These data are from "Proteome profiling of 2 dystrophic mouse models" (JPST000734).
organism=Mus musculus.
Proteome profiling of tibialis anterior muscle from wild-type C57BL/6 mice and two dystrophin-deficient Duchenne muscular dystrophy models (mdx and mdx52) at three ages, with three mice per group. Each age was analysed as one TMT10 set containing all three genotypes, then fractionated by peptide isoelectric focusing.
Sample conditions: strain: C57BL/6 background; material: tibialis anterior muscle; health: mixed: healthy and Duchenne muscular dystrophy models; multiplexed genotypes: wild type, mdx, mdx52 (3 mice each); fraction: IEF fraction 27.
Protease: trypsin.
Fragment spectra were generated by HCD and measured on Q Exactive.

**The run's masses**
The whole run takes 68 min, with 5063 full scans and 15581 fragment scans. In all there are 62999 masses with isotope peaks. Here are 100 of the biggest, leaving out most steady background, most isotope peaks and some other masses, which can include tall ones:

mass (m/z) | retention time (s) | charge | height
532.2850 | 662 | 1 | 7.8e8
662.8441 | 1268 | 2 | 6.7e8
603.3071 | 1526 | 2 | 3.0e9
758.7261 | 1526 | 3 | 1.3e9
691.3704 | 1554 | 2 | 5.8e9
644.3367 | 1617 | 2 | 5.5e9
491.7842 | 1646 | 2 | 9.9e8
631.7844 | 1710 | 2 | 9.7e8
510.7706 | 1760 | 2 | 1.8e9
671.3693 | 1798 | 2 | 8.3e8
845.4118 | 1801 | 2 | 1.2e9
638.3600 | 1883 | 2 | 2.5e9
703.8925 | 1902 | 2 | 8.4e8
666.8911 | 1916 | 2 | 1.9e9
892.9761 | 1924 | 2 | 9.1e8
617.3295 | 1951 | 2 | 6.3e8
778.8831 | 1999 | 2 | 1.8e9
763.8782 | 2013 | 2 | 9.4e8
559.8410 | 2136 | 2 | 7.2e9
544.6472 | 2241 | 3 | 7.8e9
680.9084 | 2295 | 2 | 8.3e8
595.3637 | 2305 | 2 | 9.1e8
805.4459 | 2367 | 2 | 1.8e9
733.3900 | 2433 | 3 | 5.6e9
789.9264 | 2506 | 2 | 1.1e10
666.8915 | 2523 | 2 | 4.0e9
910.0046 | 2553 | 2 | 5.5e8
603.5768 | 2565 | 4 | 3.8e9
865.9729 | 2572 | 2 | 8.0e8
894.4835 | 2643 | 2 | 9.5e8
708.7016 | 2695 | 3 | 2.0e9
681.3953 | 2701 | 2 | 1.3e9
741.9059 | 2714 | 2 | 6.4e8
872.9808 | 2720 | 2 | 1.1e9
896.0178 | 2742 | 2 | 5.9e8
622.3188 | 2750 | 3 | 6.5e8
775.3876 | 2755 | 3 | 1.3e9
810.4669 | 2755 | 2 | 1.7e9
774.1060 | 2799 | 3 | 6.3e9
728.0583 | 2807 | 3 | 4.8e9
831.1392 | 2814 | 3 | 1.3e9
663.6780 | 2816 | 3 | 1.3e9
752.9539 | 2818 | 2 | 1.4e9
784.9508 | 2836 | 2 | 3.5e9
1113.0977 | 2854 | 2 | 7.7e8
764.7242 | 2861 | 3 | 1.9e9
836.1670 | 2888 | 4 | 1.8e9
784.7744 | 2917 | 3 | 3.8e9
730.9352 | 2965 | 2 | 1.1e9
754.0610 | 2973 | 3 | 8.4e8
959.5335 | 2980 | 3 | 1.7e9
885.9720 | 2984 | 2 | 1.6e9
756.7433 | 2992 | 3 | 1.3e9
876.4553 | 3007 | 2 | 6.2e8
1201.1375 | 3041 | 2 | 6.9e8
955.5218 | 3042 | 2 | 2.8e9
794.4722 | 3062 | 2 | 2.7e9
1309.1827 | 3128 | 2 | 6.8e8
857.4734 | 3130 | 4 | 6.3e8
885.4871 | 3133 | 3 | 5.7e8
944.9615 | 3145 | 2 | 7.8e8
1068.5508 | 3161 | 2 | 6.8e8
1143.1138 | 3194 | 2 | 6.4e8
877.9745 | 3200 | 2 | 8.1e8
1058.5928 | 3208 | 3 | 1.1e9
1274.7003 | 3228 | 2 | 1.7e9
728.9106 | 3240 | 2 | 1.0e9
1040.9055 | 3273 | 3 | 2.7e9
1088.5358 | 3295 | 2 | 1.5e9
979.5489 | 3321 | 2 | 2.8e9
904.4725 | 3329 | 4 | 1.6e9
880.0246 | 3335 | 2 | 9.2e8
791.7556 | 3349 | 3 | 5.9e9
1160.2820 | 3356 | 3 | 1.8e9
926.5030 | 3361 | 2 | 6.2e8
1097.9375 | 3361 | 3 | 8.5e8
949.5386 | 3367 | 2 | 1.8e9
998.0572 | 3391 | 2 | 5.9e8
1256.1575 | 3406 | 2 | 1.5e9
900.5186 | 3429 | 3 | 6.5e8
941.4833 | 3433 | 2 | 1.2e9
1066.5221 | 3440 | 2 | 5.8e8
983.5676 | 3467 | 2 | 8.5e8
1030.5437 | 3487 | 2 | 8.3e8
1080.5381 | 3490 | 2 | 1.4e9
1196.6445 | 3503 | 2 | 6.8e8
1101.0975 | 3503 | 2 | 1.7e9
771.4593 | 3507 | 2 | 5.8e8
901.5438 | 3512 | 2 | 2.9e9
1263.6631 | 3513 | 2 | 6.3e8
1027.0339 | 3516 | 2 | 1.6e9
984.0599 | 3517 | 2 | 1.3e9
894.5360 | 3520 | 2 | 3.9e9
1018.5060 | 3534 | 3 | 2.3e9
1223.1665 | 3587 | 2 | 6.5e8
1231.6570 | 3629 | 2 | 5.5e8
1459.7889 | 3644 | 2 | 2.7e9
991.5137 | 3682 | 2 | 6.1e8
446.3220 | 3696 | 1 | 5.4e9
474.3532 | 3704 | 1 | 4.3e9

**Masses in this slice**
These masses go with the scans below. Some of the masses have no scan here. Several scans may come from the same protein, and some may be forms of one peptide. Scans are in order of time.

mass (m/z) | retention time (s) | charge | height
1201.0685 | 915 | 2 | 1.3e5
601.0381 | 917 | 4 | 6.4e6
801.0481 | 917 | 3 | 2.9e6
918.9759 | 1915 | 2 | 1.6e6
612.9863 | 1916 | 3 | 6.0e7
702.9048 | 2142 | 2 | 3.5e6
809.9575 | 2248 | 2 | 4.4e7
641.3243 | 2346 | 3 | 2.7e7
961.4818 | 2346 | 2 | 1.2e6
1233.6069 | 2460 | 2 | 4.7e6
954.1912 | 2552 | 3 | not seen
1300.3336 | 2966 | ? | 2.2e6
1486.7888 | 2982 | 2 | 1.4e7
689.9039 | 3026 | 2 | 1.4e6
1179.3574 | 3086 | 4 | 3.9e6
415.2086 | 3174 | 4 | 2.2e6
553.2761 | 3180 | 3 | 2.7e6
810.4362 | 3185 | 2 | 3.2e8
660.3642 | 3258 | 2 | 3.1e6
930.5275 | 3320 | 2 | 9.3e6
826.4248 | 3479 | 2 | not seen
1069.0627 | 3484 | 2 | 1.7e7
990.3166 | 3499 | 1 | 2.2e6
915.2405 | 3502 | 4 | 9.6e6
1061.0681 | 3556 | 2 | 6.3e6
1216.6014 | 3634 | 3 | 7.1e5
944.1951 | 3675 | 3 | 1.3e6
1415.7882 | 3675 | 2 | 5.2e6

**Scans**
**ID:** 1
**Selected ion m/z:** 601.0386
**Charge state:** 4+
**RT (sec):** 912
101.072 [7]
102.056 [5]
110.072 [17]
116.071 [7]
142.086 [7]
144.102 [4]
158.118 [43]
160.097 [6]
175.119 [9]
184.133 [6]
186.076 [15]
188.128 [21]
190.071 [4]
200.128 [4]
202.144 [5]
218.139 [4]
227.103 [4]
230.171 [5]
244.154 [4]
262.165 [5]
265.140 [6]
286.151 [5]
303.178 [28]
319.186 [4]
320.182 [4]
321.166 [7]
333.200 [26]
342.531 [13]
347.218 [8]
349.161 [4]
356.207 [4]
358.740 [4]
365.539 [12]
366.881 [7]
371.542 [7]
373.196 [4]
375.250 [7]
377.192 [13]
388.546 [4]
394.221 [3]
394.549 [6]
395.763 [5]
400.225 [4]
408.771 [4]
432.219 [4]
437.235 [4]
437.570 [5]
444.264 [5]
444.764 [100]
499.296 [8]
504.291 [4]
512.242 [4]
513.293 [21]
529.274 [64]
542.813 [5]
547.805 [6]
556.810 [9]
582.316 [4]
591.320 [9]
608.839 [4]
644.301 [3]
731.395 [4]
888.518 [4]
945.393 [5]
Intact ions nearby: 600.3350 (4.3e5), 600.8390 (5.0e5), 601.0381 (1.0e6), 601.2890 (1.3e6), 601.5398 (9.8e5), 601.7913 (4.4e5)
Annotated peaks: 175.119 y1 +R, 303.178 y2 +Q, 432.219 y3 +E, 529.274 y4 +P, 265.140 y4++, 644.301 y5 +D, 945.393 y8 +GDE, 358.740 b2++ +[TMT6plex]-K[TMT6plex]E, 888.518 b4 +GD, 444.764 b4++, 513.293 b5++ +H, 342.531 b5+++, 556.810 b6++ +S, 371.542 b6+++, 286.151 y2-NH3, 504.291 b5-H2O++, 547.805 b6-H2O++, 591.320 b7-H2O++, 227.103 internal-PE, 101.072 Imm-Q, 102.056 Imm-E, 110.072 Imm-H, 230.171 cleaved tag
Proposed sequence: [TMT6plex]-K[TMT6plex]EGDHSSQEGDEDPEQR [0.99]
Source protein: Histidine rich calcium binding protein (Hrc, G5E8J6)

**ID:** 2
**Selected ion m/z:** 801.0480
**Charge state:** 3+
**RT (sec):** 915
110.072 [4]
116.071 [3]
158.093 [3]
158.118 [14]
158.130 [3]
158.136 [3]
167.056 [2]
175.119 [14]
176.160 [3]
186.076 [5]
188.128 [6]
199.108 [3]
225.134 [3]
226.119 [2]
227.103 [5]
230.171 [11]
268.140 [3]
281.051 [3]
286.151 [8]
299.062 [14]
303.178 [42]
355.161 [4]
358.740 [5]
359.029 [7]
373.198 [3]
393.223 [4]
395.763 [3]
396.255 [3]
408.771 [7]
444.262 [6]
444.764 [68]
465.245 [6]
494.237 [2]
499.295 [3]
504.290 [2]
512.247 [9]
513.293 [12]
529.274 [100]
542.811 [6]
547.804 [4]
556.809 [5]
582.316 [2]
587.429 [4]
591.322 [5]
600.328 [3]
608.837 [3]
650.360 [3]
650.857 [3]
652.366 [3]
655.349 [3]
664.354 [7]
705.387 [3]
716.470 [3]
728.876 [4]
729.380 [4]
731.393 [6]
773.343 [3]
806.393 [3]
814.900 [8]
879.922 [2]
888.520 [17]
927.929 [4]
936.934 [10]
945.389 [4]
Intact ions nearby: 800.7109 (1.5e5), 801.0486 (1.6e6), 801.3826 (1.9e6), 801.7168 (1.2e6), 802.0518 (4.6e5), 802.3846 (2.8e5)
The same neutral mass as scan 1, in a different charge state and at about the same time. Recurring here: scan 1's b4, b4++, b5++, b6++, y1, y2, y4 and y8.
Annotated peaks: 175.119 y1 +R, 303.178 y2 +Q, 529.274 y4 +PE, 773.343 y6 +ED, 945.389 y8 +GD, 587.429 b1 +[TMT6plex]-K[TMT6plex], 716.470 b2 +E, 358.740 b2++, 888.520 b4 +GD, 444.764 b4++, 513.293 b5++ +H, 556.809 b6++ +S, 600.328 b7++ +S, 664.354 b8++ +Q, 728.876 b9++ +E, 814.900 b11++ +GD, 936.934 b13++ +ED, 158.093 y1-NH3, 286.151 y2-NH3, 512.247 y4-NH3, 504.290 b5-H2O++, 547.804 b6-H2O++, 591.322 b7-H2O++, 655.349 b8-H2O++, 806.393 b11-NH3++, 927.929 b13-H2O++, 199.108 internal-PE-CO, 227.103 internal-PE, 355.161 internal-PEQ, 110.072 Imm-H, 230.171 cleaved tag, 729.380 b9++ M+1
Proposed sequence: [TMT6plex]-K[TMT6plex]EGDHSSQEGDEDPEQR [0.99]
Source protein: Histidine rich calcium binding protein (Hrc, G5E8J6)

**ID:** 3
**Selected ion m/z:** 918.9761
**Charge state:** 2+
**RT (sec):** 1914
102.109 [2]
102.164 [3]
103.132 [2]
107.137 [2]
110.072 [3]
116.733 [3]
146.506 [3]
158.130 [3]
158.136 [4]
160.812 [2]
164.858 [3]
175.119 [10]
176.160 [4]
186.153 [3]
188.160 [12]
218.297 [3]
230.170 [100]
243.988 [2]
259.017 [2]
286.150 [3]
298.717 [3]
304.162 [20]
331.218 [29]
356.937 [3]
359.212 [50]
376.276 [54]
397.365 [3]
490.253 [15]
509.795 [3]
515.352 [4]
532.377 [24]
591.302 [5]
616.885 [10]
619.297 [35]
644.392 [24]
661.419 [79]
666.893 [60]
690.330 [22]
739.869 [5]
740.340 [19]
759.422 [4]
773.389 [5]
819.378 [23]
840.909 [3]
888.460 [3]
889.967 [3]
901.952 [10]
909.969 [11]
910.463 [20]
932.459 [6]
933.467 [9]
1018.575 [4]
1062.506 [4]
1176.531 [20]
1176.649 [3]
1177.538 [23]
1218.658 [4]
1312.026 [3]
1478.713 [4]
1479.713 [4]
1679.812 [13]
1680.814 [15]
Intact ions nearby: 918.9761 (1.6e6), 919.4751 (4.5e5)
Annotated peaks: 376.276 y1 +K[TMT6plex], 532.377 y2 +R, 661.419 y3 +E, 1018.575 y6 +LED, 509.795 y6++, 1218.658 y8 +AE, 739.869 y10++ +ME, 359.212 b1 +[TMT6plex]-E, 490.253 b2 +M, 619.297 b3 +E, 690.330 b4 +A, 819.378 b5 +E, 932.459 b6 +L, 1176.531 b8 +ED, 515.352 y2-NH3, 644.392 y3-NH3, 759.422 y4-NH3, 888.460 y5-NH3, 331.218 a1, 591.302 a3, 909.969 prec-H2O++, 910.463 prec-NH3++, 286.150 internal-ER, 230.170 cleaved tag, 1177.538 b8 M+1
Proposed sequence: [TMT6plex]-EMEAELEDERK[TMT6plex] [0.99]
Source protein: Myosin-9 (Myh9, Q8VDD5)

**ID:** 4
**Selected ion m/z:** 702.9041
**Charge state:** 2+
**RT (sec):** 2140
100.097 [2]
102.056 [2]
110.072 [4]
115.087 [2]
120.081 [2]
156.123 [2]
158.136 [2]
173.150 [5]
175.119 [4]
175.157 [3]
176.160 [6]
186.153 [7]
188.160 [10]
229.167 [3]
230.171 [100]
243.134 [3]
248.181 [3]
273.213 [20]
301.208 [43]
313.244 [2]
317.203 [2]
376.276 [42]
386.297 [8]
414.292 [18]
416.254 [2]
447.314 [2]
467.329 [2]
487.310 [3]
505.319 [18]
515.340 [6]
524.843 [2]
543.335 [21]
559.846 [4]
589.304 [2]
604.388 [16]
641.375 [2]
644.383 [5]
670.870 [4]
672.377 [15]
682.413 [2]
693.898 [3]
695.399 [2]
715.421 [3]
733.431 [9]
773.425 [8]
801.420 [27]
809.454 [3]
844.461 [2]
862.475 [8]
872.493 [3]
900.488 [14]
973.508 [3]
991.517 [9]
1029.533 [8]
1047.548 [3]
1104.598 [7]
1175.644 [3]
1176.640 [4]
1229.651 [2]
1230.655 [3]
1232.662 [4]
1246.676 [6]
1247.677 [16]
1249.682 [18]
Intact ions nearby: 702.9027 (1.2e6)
Annotated peaks: 376.276 y1 +K[TMT6plex], 505.319 y2 +E, 604.388 y3 +V, 733.431 y4 +E, 862.475 y5 +E, 991.517 y6 +E, 1104.598 y7 +L, 301.208 b1 +[TMT6plex]-A, 414.292 b2 +L, 543.335 b3 +E, 672.377 b4 +E, 801.420 b5 +E, 900.488 b6 +V, 1029.533 b7 +E, 487.310 y2-H2O, 715.421 y4-H2O, 844.461 y5-H2O, 973.508 y6-H2O, 273.213 a1, 386.297 a2, 515.340 a3, 644.383 a4, 773.425 a5, 872.493 a6, 693.898 prec-H2O++, 243.134 internal-LE, 102.056 Imm-E, 230.171 cleaved tag
Proposed sequence: [TMT6plex]-ALEEEVEK[TMT6plex] [0.99]
Source protein: Optineurin (Optn, Q8K3K8)

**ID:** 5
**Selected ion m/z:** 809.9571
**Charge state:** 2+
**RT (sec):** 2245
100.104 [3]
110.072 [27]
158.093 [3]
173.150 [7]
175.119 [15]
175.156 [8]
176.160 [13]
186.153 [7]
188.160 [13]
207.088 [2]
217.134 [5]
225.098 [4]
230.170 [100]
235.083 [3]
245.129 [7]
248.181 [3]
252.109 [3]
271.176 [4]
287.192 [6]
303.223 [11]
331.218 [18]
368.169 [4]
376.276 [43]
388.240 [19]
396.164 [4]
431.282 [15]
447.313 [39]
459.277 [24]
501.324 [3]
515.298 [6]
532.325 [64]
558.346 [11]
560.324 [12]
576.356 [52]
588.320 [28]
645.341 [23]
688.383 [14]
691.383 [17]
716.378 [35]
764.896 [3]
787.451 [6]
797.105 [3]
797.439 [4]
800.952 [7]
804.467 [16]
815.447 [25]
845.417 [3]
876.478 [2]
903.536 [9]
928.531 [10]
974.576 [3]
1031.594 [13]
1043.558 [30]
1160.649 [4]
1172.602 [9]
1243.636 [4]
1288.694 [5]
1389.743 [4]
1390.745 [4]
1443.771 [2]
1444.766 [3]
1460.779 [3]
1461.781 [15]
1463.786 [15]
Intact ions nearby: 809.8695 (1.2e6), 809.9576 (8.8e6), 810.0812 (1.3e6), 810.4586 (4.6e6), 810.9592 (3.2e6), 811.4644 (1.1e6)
Annotated peaks: 376.276 y1 +K[TMT6plex], 447.313 y2 +A, 576.356 y3 +E, 691.383 y4 +D, 804.467 y5 +L, 903.536 y6 +V, 974.576 y7 +A, 1031.594 y8 +G, 1288.694 y11 +GAE, 331.218 b1 +[TMT6plex]-T, 388.240 b2 +G, 459.277 b3 +A, 588.320 b4 +E, 645.341 b5 +G, 716.378 b6 +A, 815.447 b7 +V, 928.531 b8 +L, 1043.558 b9 +D, 1172.602 b10 +E, 1243.636 b11 +A, 558.346 y3-H2O, 797.439 b7-H2O, 303.223 a1, 431.282 a3, 560.324 a4, 688.383 a6, 787.451 a7, 800.952 prec-H2O++, 230.170 cleaved tag
Proposed sequence: [TMT6plex]-TGAEGAVLDEAK[TMT6plex] [0.99]
Source protein: Kinesin-1 heavy chain (Kif5b, Q61768) (or a close relative)

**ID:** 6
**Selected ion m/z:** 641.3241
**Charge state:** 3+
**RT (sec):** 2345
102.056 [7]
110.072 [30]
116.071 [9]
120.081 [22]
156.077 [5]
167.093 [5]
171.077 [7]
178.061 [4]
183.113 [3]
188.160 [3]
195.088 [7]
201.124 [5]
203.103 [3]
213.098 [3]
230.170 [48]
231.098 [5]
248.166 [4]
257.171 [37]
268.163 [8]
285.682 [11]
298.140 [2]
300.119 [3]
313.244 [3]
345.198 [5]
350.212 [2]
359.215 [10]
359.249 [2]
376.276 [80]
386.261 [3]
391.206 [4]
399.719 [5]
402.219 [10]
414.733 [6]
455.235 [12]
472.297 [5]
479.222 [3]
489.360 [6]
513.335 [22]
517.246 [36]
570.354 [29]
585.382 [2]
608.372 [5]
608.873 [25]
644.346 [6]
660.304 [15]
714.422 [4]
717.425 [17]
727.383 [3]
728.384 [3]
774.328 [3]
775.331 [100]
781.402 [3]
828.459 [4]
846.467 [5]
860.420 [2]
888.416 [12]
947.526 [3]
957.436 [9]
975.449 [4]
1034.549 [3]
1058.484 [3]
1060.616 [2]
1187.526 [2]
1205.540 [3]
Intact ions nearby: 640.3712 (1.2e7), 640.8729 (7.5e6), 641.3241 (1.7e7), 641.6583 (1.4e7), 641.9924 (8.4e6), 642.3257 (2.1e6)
Annotated peaks: 376.276 y1 +K[TMT6plex], 513.335 y2 +H, 257.171 y2++, 570.354 y3 +G, 285.682 y3++, 717.425 y4 +F, 359.215 y4++, 846.467 y5 +E, 1034.549 y7 +ST, 402.219 b2 +[TMT6plex]-GD, 517.246 b3 +D, 660.304 b4 +E[Methyl], 775.331 b5 +D, 888.416 b6 +I, 975.449 b7 +S, 1205.540 b9 +TE, 359.249 y1-NH3, 828.459 y5-H2O, 414.733 y5-H2O++, 957.436 b7-H2O, 1058.484 b8-H2O, 1187.526 b9-H2O, 860.420 a6, 167.093 internal-GH-CO, 183.113 internal-IS-H2O, 195.088 internal-GH, 201.124 internal-IS, 203.103 internal-TE-CO, 231.098 internal-TE, 102.056 Imm-E, 110.072 Imm-H, 120.081 Imm-F, 230.170 cleaved tag
Proposed sequence: [TMT6plex]-GDDE[Methyl]DISTEFGHK[TMT6plex] [0.90]
Source protein: Histidine rich calcium binding protein (Hrc, G5E8J6)

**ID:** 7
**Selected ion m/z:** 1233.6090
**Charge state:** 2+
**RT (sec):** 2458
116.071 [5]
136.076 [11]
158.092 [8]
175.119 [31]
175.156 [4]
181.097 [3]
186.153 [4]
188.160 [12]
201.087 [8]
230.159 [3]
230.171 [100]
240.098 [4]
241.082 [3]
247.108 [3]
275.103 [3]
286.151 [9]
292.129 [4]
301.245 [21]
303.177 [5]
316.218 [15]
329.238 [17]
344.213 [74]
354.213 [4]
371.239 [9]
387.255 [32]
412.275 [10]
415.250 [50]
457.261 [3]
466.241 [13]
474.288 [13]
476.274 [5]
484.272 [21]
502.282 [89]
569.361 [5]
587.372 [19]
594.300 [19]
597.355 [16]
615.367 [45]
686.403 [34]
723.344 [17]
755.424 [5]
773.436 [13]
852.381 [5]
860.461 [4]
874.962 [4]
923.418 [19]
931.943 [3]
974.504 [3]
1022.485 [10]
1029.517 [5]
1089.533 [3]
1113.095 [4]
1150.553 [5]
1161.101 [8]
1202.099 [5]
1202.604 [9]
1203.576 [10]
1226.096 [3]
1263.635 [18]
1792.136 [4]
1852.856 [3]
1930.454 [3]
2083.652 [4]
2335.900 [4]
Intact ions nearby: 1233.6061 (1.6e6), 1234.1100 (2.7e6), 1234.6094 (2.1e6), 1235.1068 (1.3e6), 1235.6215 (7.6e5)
Annotated peaks: 175.119 y1 +R, 303.177 y2 +Q, 466.241 y3 +Y, 594.300 y4 +Q, 723.344 y5 +E, 852.381 y6 +E, 923.418 y7 +A, 1022.485 y8 +V, 1150.553 y9 +Q, 1263.635 y10 +L, 344.213 b1 +[TMT6plex]-N, 415.250 b2 +A, 502.282 b3 +S, 615.367 b4 +L, 686.403 b5 +A, 773.436 b6 +S, 860.461 b7 +S, 974.504 b8 +N, 1203.576 b10 +ND, 158.092 y1-NH3, 286.151 y2-NH3, 484.272 b3-H2O, 597.355 b4-H2O, 755.424 b6-H2O, 316.218 a1, 387.255 a2, 474.288 a3, 587.372 a4, 201.087 internal-AE, 292.129 internal-QY, 136.076 Imm-Y, 230.171 cleaved tag
Proposed sequence: [TMT6plex]-NASLASSNNDLQVAEEQYQR [0.99]
Source protein: Golgin subfamily A member 3 (Golga3, P55937)

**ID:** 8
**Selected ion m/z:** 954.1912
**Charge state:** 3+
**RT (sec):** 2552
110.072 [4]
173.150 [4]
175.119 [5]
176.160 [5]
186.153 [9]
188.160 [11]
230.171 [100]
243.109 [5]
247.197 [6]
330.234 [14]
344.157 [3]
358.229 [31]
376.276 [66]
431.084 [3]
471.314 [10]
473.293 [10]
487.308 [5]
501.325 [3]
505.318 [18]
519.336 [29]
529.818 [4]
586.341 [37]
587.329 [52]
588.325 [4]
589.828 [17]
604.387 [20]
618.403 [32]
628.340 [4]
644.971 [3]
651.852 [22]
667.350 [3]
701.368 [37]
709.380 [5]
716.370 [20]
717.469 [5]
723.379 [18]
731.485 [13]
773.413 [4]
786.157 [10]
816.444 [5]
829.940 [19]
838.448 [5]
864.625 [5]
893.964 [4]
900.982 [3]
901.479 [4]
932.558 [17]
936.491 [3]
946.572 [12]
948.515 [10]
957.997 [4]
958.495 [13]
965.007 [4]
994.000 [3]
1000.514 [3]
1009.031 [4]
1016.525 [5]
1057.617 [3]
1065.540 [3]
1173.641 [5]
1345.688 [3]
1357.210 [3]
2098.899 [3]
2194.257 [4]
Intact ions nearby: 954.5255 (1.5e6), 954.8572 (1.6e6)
Annotated peaks: 376.276 y1 +K[TMT6plex], 519.336 y2 +E[Methyl], 618.403 y3 +V, 731.485 y4 +L, 946.572 y6 +SQ, 358.229 b1 +[TMT6plex]-Q, 471.314 b2 +L, 586.341 b3 +D, 701.368 b4 +D, 529.818 b5++ +K[TMT6plex], 1173.641 b6 +D, 587.329 b6++, 651.852 b7++ +E, 716.370 b8++ +E, 829.940 b10++ +IN, 893.964 b11++ +Q, 957.997 b12++ +Q, 1065.540 b14++ +SQ, 501.325 y2-H2O, 1057.617 y7-NH3, 330.234 a1, 948.515 prec-NH3+++, 243.109 internal-NQ, 344.157 internal-QQS, 473.293 internal-DK[TMT6plex], 230.171 cleaved tag
Proposed sequence: [TMT6plex]-QLDDK[TMT6plex]DEEINQQSQLVE[Methyl]K[TMT6plex] [0.80]
Source protein: Kinesin-1 heavy chain (Kif5b, Q61768), if the peptide is right

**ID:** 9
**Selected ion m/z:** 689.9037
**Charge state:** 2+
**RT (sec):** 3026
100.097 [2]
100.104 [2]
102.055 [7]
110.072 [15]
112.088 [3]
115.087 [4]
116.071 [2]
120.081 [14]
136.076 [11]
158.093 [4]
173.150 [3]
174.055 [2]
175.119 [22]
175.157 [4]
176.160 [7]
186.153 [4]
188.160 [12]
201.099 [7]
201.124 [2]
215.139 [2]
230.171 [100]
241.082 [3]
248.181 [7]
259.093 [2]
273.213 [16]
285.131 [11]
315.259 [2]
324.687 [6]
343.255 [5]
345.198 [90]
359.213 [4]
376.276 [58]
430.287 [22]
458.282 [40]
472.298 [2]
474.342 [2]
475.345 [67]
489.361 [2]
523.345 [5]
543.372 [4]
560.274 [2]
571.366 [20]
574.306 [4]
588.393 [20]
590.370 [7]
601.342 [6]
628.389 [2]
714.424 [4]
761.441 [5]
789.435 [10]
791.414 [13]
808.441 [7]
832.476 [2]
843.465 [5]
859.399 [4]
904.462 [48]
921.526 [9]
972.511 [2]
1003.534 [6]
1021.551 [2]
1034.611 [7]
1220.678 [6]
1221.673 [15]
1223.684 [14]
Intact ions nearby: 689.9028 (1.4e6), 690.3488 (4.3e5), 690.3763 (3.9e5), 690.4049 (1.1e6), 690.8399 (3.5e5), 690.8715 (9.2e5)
Annotated peaks: 376.276 y1 +K[TMT6plex], 475.345 y2 +V, 590.370 y3 +D, 808.441 y4 +W[Dioxidation], 921.526 y5 +L, 1034.611 y6 +I, 345.198 b1 +[TMT6plex]-D, 458.282 b2 +I, 571.366 b3 +L, 789.435 b4 +W[Dioxidation], 904.462 b5 +D, 1003.534 b6 +V, 791.414 y4-NH3, 430.287 a2, 543.372 a3, 761.441 a4, 560.274 internal-ILW[Dioxidation]D, 230.171 cleaved tag
Proposed sequence: [TMT6plex]-DILW[Dioxidation]DVK[TMT6plex] [0.90]
Source protein: Probable leucine--tRNA ligase, mitochondrial (Lars2, Q8VDC0)

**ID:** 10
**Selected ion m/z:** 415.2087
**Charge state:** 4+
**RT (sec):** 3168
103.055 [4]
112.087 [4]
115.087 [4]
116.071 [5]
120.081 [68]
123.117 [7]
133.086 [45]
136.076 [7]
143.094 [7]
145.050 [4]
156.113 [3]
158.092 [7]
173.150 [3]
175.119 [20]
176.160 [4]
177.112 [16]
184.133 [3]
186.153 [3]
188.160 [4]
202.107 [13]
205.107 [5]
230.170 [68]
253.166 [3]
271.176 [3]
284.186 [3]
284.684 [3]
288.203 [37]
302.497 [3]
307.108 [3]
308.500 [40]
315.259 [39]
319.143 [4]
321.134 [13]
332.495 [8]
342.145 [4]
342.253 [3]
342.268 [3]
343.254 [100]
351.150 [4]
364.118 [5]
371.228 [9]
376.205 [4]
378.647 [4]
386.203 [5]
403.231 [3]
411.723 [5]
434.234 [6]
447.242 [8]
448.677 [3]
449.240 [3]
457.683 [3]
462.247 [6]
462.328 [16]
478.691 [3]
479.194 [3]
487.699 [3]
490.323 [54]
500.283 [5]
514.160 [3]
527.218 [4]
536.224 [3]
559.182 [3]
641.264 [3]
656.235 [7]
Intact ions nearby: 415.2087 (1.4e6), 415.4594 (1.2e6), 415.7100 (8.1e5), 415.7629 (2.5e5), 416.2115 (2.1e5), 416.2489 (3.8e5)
Annotated peaks: 175.119 y1 +R, 288.203 y2 +L, 403.231 y3 +D, 500.283 y4 +P, 487.699 y8++, 536.224 y9++ +P, 343.254 b1 +[TMT6plex]-L, 490.323 b2 +F, 158.092 y1-NH3, 271.176 y2-NH3, 386.203 y3-NH3, 478.691 y8-H2O++, 527.218 y9-H2O++, 315.259 a1, 462.328 a2, 112.087 Imm-R-NH3, 120.081 Imm-F, 136.076 Imm-Y, 230.170 cleaved tag, 479.194 y8-H2O++ M+1
Proposed sequence: [TMT6plex]-LFPPSADYPDLR + a calcium ion in place of two protons (+37.947 Da) (site open) [0.90]
Source protein: Creatine kinase S-type, mitochondrial (Ckmt2, Q6P8J7)

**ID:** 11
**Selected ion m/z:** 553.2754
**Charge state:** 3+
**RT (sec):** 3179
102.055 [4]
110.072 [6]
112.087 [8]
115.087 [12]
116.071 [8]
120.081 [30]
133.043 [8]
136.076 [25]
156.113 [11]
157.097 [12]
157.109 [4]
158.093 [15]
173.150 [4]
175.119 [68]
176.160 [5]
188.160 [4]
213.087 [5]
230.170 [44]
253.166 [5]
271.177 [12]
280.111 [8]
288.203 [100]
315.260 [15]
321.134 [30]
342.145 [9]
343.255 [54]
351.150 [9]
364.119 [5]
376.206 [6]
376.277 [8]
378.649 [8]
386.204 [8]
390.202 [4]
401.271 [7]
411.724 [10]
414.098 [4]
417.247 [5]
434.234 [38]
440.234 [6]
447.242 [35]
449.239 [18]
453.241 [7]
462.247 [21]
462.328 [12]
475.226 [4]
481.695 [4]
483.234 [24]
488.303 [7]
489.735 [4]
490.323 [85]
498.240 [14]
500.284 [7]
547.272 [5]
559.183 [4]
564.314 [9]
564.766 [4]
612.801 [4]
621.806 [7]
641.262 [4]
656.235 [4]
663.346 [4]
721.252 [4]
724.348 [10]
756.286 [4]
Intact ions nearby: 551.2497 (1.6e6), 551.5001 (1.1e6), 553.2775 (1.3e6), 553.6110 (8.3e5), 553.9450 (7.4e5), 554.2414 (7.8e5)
Same neutral mass as scan 10, at another charge and at about the same time. The peaks in common include that scan's b1, b2, y1, y2 and y4.
Annotated peaks: 175.119 y1 +R, 288.203 y2 +L, 500.284 y4 +PD, 663.346 y5 +Y, 343.255 b1 +[TMT6plex]-L, 490.323 b2 +F, 157.109 y1-H2O, 158.093 y1-NH3, 271.177 y2-NH3, 386.204 y3-NH3, 315.260 a1, 462.328 a2, 547.272 prec-H2O+++, 213.087 internal-PD, 414.098 internal-D[Cation:Ca]YP, 112.087 Imm-R-NH3, 120.081 Imm-F, 136.076 Imm-Y, 230.170 cleaved tag
Proposed sequence: [TMT6plex]-LFPPSADYPDLR with a calcium ion in place of two protons (+37.947 Da) (unlocalised) [0.90]
Source protein: Creatine kinase S-type, mitochondrial (Ckmt2, Q6P8J7)

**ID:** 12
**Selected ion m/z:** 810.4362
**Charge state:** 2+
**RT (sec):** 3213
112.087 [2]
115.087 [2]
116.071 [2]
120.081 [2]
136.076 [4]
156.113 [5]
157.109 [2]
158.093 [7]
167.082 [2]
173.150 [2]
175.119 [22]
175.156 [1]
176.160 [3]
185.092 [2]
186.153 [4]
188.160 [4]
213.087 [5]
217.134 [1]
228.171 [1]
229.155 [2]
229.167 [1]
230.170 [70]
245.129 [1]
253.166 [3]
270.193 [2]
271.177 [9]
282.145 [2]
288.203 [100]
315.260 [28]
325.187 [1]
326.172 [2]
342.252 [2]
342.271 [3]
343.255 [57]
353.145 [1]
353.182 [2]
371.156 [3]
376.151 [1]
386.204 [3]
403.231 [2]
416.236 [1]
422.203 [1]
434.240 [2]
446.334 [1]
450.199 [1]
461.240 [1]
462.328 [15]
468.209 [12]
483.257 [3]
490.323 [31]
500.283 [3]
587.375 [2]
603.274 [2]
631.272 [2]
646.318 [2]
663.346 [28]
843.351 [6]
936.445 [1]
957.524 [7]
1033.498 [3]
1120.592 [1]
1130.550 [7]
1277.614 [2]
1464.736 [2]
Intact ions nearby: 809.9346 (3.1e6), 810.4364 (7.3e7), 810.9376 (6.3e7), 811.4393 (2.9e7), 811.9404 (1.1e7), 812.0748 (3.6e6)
Relative to scan 11, this peptide measures about 37.95 Da lighter. Recurring here: that scan's b1, b2, y1, y2, y4 and y5.
Annotated peaks: 175.119 y1 +R, 288.203 y2 +L, 403.231 y3 +D, 500.283 y4 +P, 663.346 y5 +Y, 936.445 y8 +SAD, 1033.498 y9 +P, 1130.550 y10 +P, 1277.614 y11 +F, 343.255 b1 +[TMT6plex]-L, 490.323 b2 +F, 587.375 b3 +P, 957.524 b7, 1120.592 b8 +Y, 157.109 y1-H2O, 158.093 y1-NH3, 270.193 y2-H2O, 271.177 y2-NH3, 386.204 y3-NH3, 483.257 y4-NH3, 646.318 y5-NH3, 315.260 a1, 462.328 a2, 167.082 internal-PS-H2O, 185.092 internal-PS, 213.087 internal-PD, 217.134 internal-FP-CO, 245.129 internal-FP, 282.145 internal-PPS, 326.172 internal-PDL, 353.182 internal-PPSA, 371.156 internal-PSAD, 376.151 internal-DYP, 468.209 internal-PPSAD, 631.272 internal-PPSADY, 112.087 Imm-R-NH3, 120.081 Imm-F, 136.076 Imm-Y, 230.170 cleaved tag
Proposed sequence: [TMT6plex]-LFPPSADYPDLR [0.99]
Source protein: Creatine kinase S-type, mitochondrial (Ckmt2, Q6P8J7)

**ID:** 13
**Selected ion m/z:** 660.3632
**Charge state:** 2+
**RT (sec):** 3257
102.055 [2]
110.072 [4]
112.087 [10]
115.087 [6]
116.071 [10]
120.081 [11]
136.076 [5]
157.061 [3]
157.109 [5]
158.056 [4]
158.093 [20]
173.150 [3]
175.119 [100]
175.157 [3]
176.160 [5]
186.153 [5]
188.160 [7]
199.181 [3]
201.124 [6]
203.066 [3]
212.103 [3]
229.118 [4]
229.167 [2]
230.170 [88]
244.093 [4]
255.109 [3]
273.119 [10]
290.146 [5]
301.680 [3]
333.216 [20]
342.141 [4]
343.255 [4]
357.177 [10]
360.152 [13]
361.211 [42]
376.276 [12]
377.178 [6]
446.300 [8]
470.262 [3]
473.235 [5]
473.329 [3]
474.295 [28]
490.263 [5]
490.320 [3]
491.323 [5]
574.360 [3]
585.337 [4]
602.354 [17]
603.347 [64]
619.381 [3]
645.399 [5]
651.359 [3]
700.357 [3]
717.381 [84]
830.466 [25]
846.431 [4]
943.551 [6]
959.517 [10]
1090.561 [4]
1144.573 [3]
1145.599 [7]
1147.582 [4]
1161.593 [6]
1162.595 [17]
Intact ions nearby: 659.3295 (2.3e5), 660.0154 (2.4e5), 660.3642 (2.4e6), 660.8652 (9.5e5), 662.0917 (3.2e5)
Annotated peaks: 175.119 y1 +R, 290.146 y2 +D, 377.178 y3 +S, 490.263 y4 +L, 603.347 y5 +L, 846.431 y7 +QD, 959.517 y8 +L, 361.211 b1 +[TMT6plex]-M, 474.295 b2 +L, 602.354 b3 +Q, 717.381 b4 +D, 830.466 b5 +L, 943.551 b6 +L, 1145.599 b8 +SD, 157.109 y1-H2O, 158.093 y1-NH3, 273.119 y2-NH3, 360.152 y3-NH3, 473.235 y4-NH3, 700.357 b4-NH3, 333.216 a1, 446.300 a2, 574.360 a3, 651.359 prec-H2O++, 201.124 internal-LS, 203.066 internal-SD, 229.118 internal-DL, 244.093 internal-QD, 357.177 internal-LQD, 470.262 internal-LQDL, 112.087 Imm-R-NH3, 230.170 cleaved tag
Proposed sequence: [TMT6plex]-MLQDLLSDR [0.99]
Source protein: Myomegalin (Pde4dip, Q80YT7)

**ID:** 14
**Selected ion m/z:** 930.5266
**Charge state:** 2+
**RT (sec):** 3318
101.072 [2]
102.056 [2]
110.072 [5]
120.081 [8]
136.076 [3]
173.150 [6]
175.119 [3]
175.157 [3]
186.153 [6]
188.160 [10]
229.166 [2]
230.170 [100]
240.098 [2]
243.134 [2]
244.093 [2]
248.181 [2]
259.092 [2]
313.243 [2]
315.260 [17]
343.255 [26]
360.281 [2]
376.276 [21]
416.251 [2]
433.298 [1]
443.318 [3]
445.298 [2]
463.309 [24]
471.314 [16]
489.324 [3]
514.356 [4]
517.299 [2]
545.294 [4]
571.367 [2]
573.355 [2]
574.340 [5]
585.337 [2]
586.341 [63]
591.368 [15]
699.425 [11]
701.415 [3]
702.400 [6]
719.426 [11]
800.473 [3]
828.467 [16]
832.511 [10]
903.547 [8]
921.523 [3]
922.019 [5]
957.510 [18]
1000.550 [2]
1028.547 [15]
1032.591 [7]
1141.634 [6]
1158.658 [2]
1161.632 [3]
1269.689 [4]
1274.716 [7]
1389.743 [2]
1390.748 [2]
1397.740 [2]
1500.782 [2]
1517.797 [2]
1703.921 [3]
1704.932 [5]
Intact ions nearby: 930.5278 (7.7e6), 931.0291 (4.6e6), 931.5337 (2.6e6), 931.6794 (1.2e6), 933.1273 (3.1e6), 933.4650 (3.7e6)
Annotated peaks: 376.276 y1 +K[TMT6plex], 463.309 y2 +S, 591.368 y3 +Q, 719.426 y4 +Q, 832.511 y5 +L, 903.547 y6 +A, 1032.591 y7 +E, 1161.632 y8 +E, 1274.716 y9 +L, 1389.743 y10 +D, 1517.797 y11 +Q, 343.255 b1 +[TMT6plex]-L, 471.314 b2 +Q, 586.341 b3 +D, 699.425 b4 +L, 828.467 b5 +E, 957.510 b6 +E, 1028.547 b7 +A, 1141.634 b8 +L, 1269.689 b9 +Q, 1397.740 b10 +Q, 445.298 y2-H2O, 573.355 y3-H2O, 574.340 y3-NH3, 701.415 y4-H2O, 702.400 y4-NH3, 1500.782 y11-NH3, 315.260 a1, 443.318 a2, 800.473 a5, 1000.550 a7, 921.523 prec-H2O++, 922.019 prec-NH3++, 243.134 internal-LE, 244.093 internal-QD, 259.092 internal-EE, 101.072 Imm-Q, 102.056 Imm-E, 230.170 cleaved tag, 1390.748 y10 M+1
Proposed sequence: [TMT6plex]-LQDLEEALQQSK[TMT6plex] [0.99]

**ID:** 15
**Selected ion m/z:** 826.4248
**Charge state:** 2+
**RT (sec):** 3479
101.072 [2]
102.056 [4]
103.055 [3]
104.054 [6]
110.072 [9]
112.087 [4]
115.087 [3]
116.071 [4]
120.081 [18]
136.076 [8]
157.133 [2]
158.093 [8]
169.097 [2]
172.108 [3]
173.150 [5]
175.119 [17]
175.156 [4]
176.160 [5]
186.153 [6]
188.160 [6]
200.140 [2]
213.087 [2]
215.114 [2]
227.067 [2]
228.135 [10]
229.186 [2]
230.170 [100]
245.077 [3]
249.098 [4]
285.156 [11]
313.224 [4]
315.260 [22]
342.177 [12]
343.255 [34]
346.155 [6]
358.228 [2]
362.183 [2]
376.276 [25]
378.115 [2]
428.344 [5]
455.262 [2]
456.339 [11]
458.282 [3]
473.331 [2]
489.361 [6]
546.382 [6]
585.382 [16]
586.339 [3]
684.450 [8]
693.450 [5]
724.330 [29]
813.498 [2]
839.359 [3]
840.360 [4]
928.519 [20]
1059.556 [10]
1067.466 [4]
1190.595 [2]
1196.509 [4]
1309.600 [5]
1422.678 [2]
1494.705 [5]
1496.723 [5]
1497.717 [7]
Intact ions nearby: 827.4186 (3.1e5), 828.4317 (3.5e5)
Annotated peaks: 175.119 y1 +R, 724.330 y6, 839.359 y7 +D, 1067.466 y9 +VE, 1196.509 y10 +E, 1309.600 y11 +I, 343.255 b1 +[TMT6plex]-L, 456.339 b2 +I, 585.382 b3 +E, 684.450 b4 +V, 813.498 b5 +E, 928.519 b6 +D, 1059.556 b7 +M, 1190.595 b8 +M, 158.093 y1-NH3, 215.114 y2-NH3, 346.155 y3-NH3, 315.260 a1, 428.344 a2, 227.067 internal-ED-H2O, 245.077 internal-ED, 378.115 internal-DMM, 102.056 Imm-E, 104.054 Imm-M, 112.087 Imm-R-NH3, 230.170 cleaved tag, 840.360 y7 M+1
Proposed sequence: [TMT6plex]-LIEVEDMMVMGR [0.99]
Source protein: Smoothelin-like protein 2 (Smtnl2, Q8CI12)

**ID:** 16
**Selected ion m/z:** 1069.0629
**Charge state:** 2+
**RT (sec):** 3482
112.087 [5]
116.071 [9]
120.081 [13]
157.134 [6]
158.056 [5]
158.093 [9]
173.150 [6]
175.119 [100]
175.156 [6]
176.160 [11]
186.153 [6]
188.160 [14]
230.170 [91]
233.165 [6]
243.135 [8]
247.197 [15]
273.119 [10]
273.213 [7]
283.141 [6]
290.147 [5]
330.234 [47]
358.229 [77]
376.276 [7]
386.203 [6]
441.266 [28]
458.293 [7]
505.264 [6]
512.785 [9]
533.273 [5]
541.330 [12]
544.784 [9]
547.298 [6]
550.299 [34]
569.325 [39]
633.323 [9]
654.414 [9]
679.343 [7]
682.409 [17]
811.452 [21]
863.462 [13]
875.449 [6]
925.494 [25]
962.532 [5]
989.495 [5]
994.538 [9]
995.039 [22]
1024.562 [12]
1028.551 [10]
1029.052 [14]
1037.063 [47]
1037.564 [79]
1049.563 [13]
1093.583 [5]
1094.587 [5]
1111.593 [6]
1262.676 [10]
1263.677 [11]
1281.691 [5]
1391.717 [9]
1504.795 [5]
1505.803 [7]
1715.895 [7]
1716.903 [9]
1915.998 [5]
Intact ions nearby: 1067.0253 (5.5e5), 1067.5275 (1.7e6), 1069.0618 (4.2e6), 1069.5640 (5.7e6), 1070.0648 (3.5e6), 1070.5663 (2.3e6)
Annotated peaks: 175.119 y1 +R, 290.147 y2 +D, 550.299 y4 +FL, 679.343 y5 +E, 863.462 y7 +AL, 962.532 y8 +V, 1049.563 y9 +S, 1262.676 y11 +NV, 1391.717 y12 +E, 1504.795 y13 +L, 358.229 b1 +[TMT6plex]-Q, 505.264 b2 +M[Oxidation], 633.323 b3 +Q, 875.449 b5 +LE, 989.495 b6 +N, 158.093 y1-NH3, 273.119 y2-NH3, 386.203 y3-NH3, 533.273 y4-NH3, 1715.895 y15-CH4SO, 441.266 b2-CH4SO, 569.325 b3-CH4SO, 682.409 b4-CH4SO, 811.452 b5-CH4SO, 925.494 b6-CH4SO, 1024.562 b7-CH4SO, 1111.593 b8-CH4SO, 330.234 a1, 1037.063 prec-CH4SO++, 112.087 Imm-R-NH3, 120.081 Imm-F, 230.170 cleaved tag, 1037.564 prec-CH4SO++ M+1, 1263.677 y11 M+1, 1505.803 y13 M+1, 1716.903 y15-CH4SO M+1
Proposed sequence: [TMT6plex]-QM[Oxidation]QLENVSVALEFLDR [0.99]
Source protein: Filamin-A (Flna, Q8BTM8)

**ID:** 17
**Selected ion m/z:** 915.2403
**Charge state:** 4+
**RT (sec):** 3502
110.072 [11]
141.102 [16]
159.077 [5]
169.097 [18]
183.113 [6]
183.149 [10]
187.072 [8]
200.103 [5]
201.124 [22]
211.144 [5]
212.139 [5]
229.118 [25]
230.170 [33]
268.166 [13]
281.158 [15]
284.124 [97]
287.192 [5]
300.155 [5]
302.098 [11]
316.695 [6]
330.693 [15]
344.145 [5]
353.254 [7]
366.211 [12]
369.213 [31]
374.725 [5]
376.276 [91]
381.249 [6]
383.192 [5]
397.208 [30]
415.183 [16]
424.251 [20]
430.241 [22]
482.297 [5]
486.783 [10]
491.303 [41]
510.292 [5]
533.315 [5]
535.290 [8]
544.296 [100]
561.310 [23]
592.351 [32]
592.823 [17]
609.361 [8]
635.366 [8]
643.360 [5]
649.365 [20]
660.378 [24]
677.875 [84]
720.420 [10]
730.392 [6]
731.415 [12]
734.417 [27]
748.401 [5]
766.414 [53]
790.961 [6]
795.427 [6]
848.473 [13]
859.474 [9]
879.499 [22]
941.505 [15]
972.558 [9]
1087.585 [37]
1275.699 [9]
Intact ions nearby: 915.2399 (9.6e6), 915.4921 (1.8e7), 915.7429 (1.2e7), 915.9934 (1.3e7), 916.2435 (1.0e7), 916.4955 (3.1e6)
Annotated peaks: 376.276 y1 +K[TMT6plex], 491.303 y2 +D, 592.351 y3 +T, 766.414 y5 +SS, 879.499 y6 +I, 1275.699 y10, 287.192 b1 +[TMT6plex]-G, 424.251 b2 +H, 561.310 b3 +H, 281.158 b3++, 660.378 b4 +V, 330.693 b4++, 731.415 b5 +A, 366.211 b5++, 859.474 b6 +Q, 430.241 b6++, 972.558 b7 +L, 486.783 b7++, 1087.585 b8 +D, 544.296 b8++, 592.823 b9++ +P, 649.365 b10++ +L, 677.875 b11++ +G, 734.417 b12++ +I, 790.961 b13++ +L, 848.473 b14++ +D, 941.505 b16++ +AD, 748.401 y5-H2O, 535.290 b8-H2O++, 533.315 a3, 141.102 internal-PA-CO, 159.077 internal-DA-CO, 169.097 internal-PA, 183.113 internal-IS-H2O, 183.149 internal-PL-CO, 187.072 internal-DA, 200.103 internal-AQ, 201.124 internal-IS, 211.144 internal-PL, 229.118 internal-LD, 268.166 internal-PLG, 284.124 internal-PAD, 300.155 internal-LDA, 302.098 internal-DAD, 344.145 internal-DLD, 381.249 internal-PLGI, 383.192 internal-DPLG, 397.208 internal-PADI, 415.183 internal-LDAD, 510.292 internal-PADII, 609.361 internal-PLGILD, 110.072 Imm-H, 230.170 cleaved tag
Proposed sequence: [TMT6plex]-GHHVAQLDPLGILDADLDSSVPADIISSTDK[TMT6plex] [0.99]
Source protein: 2-oxoglutarate dehydrogenase complex component E1 (Ogdh, Q60597)

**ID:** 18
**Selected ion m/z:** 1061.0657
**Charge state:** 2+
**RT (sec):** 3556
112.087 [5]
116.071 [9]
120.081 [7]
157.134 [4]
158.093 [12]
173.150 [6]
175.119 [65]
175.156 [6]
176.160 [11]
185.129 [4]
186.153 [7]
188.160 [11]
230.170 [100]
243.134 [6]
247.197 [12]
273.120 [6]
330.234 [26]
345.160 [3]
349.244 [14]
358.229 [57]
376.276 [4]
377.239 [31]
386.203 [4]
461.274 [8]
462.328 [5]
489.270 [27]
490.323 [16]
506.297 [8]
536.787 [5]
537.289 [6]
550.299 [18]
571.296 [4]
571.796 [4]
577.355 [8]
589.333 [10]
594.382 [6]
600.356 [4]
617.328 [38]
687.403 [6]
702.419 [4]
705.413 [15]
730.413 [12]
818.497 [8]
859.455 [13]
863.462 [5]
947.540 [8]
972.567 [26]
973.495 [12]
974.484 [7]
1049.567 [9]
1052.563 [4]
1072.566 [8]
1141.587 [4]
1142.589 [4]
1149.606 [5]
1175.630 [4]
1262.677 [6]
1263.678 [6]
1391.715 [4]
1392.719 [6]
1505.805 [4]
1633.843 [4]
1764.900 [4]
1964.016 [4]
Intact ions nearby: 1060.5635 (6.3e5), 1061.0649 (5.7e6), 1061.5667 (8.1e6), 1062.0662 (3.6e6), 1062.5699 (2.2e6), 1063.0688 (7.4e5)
Against scan 16, this peptide measures about 15.99 Da lighter. Shared peaks include scan 16's b1, y1, y4, y7, y9, y11 and y12. Moved by the same mass: scan 16's b2 to 489.270, b3 to 617.328, b5 to 859.455, b6 to 973.495.
Annotated peaks: 175.119 y1 +R, 550.299 y4 +FLD, 863.462 y7 +ALE, 1049.567 y9 +SV, 1262.677 y11 +NV, 1391.715 y12 +E, 358.229 b1 +[TMT6plex]-Q, 489.270 b2 +M, 617.328 b3 +Q, 730.413 b4 +L, 859.455 b5 +E, 973.495 b6 +N, 1072.566 b7 +V, 158.093 y1-NH3, 273.120 y2-NH3, 386.203 y3-NH3, 1141.587 b8-H2O, 330.234 a1, 461.274 a2, 589.333 a3, 702.419 a4, 157.134 internal-AL-CO, 185.129 internal-AL, 243.134 internal-LE, 112.087 Imm-R-NH3, 120.081 Imm-F, 230.170 cleaved tag, 1142.589 b8-H2O M+1, 1263.678 y11 M+1, 1392.719 y12 M+1
Proposed sequence: [TMT6plex]-QMQLENVSVALEFLDR [0.99]
Source protein: Filamin-A (Flna, Q8BTM8)

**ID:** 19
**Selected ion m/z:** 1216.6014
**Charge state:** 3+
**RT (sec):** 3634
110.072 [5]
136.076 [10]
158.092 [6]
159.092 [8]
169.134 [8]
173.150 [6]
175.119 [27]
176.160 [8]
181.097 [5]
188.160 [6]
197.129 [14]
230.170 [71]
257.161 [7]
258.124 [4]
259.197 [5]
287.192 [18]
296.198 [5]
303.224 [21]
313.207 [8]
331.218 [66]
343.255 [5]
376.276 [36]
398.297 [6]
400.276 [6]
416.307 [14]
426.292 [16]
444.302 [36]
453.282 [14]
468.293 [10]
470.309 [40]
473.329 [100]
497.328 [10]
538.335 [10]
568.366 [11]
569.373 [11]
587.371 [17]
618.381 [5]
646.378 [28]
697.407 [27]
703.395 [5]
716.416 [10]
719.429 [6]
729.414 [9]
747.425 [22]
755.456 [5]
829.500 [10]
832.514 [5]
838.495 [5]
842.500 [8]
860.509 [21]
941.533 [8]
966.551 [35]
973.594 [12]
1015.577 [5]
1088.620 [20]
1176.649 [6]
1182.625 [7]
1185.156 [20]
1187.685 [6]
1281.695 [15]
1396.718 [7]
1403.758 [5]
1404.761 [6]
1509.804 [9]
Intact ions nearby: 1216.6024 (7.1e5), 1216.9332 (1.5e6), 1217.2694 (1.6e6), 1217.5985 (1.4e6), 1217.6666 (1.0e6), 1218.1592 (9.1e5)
Annotated peaks: 376.276 y1 +K[TMT6plex], 473.329 y2 +P, 587.371 y3 +N, 716.416 y4 +E, 829.500 y5 +L, 1015.577 y6 +W, 426.292 b2 +[TMT6plex]-PV, 497.328 b3 +A, 568.366 b4 +A, 697.407 b5 +E, 941.533 b7 +PF, 1281.695 b11-H2O, 398.297 a2, 136.076 Imm-Y, 159.092 Imm-W, 230.170 cleaved tag
Proposed sequence: [TMT6plex]-PVAAEPFLSGTSSNYVEEMYC[Carbamidomethyl]AWLENPK[TMT6plex] [0.90]
Source protein: 2-oxoglutarate dehydrogenase complex component E1 (Ogdh, Q60597)

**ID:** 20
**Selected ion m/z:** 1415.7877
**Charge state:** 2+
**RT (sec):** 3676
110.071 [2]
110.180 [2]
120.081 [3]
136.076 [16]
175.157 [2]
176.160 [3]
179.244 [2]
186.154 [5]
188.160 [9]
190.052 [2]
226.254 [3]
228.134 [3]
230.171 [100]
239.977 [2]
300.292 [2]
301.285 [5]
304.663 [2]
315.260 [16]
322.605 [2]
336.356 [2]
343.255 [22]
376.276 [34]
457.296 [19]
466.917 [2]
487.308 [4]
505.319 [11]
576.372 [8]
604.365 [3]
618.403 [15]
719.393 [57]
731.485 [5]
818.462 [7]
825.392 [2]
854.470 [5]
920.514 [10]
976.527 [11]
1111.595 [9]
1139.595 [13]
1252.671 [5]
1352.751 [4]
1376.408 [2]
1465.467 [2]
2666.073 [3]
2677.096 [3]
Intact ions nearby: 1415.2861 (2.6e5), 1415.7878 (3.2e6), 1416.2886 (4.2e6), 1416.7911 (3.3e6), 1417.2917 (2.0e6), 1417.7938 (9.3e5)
Annotated peaks: 376.276 y1 +K[TMT6plex], 505.319 y2 +E, 618.403 y3 +L, 731.485 y4 +L, 343.255 b1 +[TMT6plex]-I, 457.296 b2 +N, 604.365 b3 +F, 719.393 b4 +D, 818.462 b5 +V, 976.527 b7 +TG, 1139.595 b8 +Y, 1252.671 b9 +I, 487.308 y2-H2O, 315.260 a1, 576.372 a3, 1111.595 a8, 228.134 internal-NI, 120.081 Imm-F, 136.076 Imm-Y, 230.171 cleaved tag
Proposed sequence: [TMT6plex]-INFDVTGYIVGANIETYLLEK[TMT6plex] [0.99]
Source protein: Myosin-11 (Myh11, O08638) (or a close relative)

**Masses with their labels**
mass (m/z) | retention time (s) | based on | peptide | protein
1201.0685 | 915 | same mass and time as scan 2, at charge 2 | [TMT6plex]-K[TMT6plex]EGDHSSQEGDEDPEQR | Hrc
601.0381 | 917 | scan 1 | [TMT6plex]-K[TMT6plex]EGDHSSQEGDEDPEQR | Hrc
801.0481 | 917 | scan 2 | [TMT6plex]-K[TMT6plex]EGDHSSQEGDEDPEQR | Hrc
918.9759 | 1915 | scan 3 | [TMT6plex]-EMEAELEDERK[TMT6plex] | Myh9
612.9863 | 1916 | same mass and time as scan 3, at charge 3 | [TMT6plex]-EMEAELEDERK[TMT6plex] | Myh9
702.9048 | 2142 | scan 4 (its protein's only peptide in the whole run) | [TMT6plex]-ALEEEVEK[TMT6plex] | Optn (rests on one peptide)
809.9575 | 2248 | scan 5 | [TMT6plex]-TGAEGAVLDEAK[TMT6plex] | Kif5b (or a close relative)
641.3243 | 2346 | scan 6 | [TMT6plex]-GDDE[Methyl]DISTEFGHK[TMT6plex] | Hrc
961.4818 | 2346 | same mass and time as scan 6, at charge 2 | [TMT6plex]-GDDE[Methyl]DISTEFGHK[TMT6plex] | Hrc
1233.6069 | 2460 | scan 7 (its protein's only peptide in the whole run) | [TMT6plex]-NASLASSNNDLQVAEEQYQR | Golga3 (rests on one peptide)
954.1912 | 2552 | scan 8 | [TMT6plex]-QLDDK[TMT6plex]DEEINQQSQLVE[Methyl]K[TMT6plex] (uncertain) | Kif5b, if the peptide is right
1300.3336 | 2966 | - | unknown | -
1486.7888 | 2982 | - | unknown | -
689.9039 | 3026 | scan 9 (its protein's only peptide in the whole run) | [TMT6plex]-DILW[Dioxidation]DVK[TMT6plex] | Lars2 (rests on one peptide)
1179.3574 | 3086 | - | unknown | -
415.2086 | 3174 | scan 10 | [TMT6plex]-LFPPSADYPDLR plus a calcium ion in place of two protons (+37.947 Da), site not determined | Ckmt2
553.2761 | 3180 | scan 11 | [TMT6plex]-LFPPSADYPDLR, carrying a calcium ion in place of two protons (+37.947 Da) at an undetermined site | Ckmt2
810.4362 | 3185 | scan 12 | [TMT6plex]-LFPPSADYPDLR | Ckmt2
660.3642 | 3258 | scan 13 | [TMT6plex]-MLQDLLSDR | Pde4dip
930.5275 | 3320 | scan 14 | [TMT6plex]-LQDLEEALQQSK[TMT6plex] | -
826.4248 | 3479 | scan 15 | [TMT6plex]-LIEVEDMMVMGR | Smtnl2
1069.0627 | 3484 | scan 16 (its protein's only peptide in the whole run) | [TMT6plex]-QM[Oxidation]QLENVSVALEFLDR | Flna (rests on one peptide)
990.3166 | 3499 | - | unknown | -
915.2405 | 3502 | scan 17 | [TMT6plex]-GHHVAQLDPLGILDADLDSSVPADIISSTDK[TMT6plex] | Ogdh
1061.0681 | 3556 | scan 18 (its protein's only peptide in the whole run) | [TMT6plex]-QMQLENVSVALEFLDR | Flna (rests on one peptide)
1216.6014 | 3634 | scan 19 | [TMT6plex]-PVAAEPFLSGTSSNYVEEMYC[Carbamidomethyl]AWLENPK[TMT6plex] | Ogdh
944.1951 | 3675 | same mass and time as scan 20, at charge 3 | [TMT6plex]-INFDVTGYIVGANIETYLLEK[TMT6plex] | Myh11 (or a close relative)
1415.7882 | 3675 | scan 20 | [TMT6plex]-INFDVTGYIVGANIETYLLEK[TMT6plex] | Myh11 (or a close relative)

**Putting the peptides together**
- Scans 1, 2 and 6: 2 peptides of Histidine rich calcium binding protein (Hrc, G5E8J6). These scans cover residues 468-480 and 522-538 of its 738 residues.
- Scans 17 and 19: 2 peptides of 2-oxoglutarate dehydrogenase complex component E1 (Ogdh, Q60597). These scans cover residues 43-70 and 141-171 of its 1023 residues.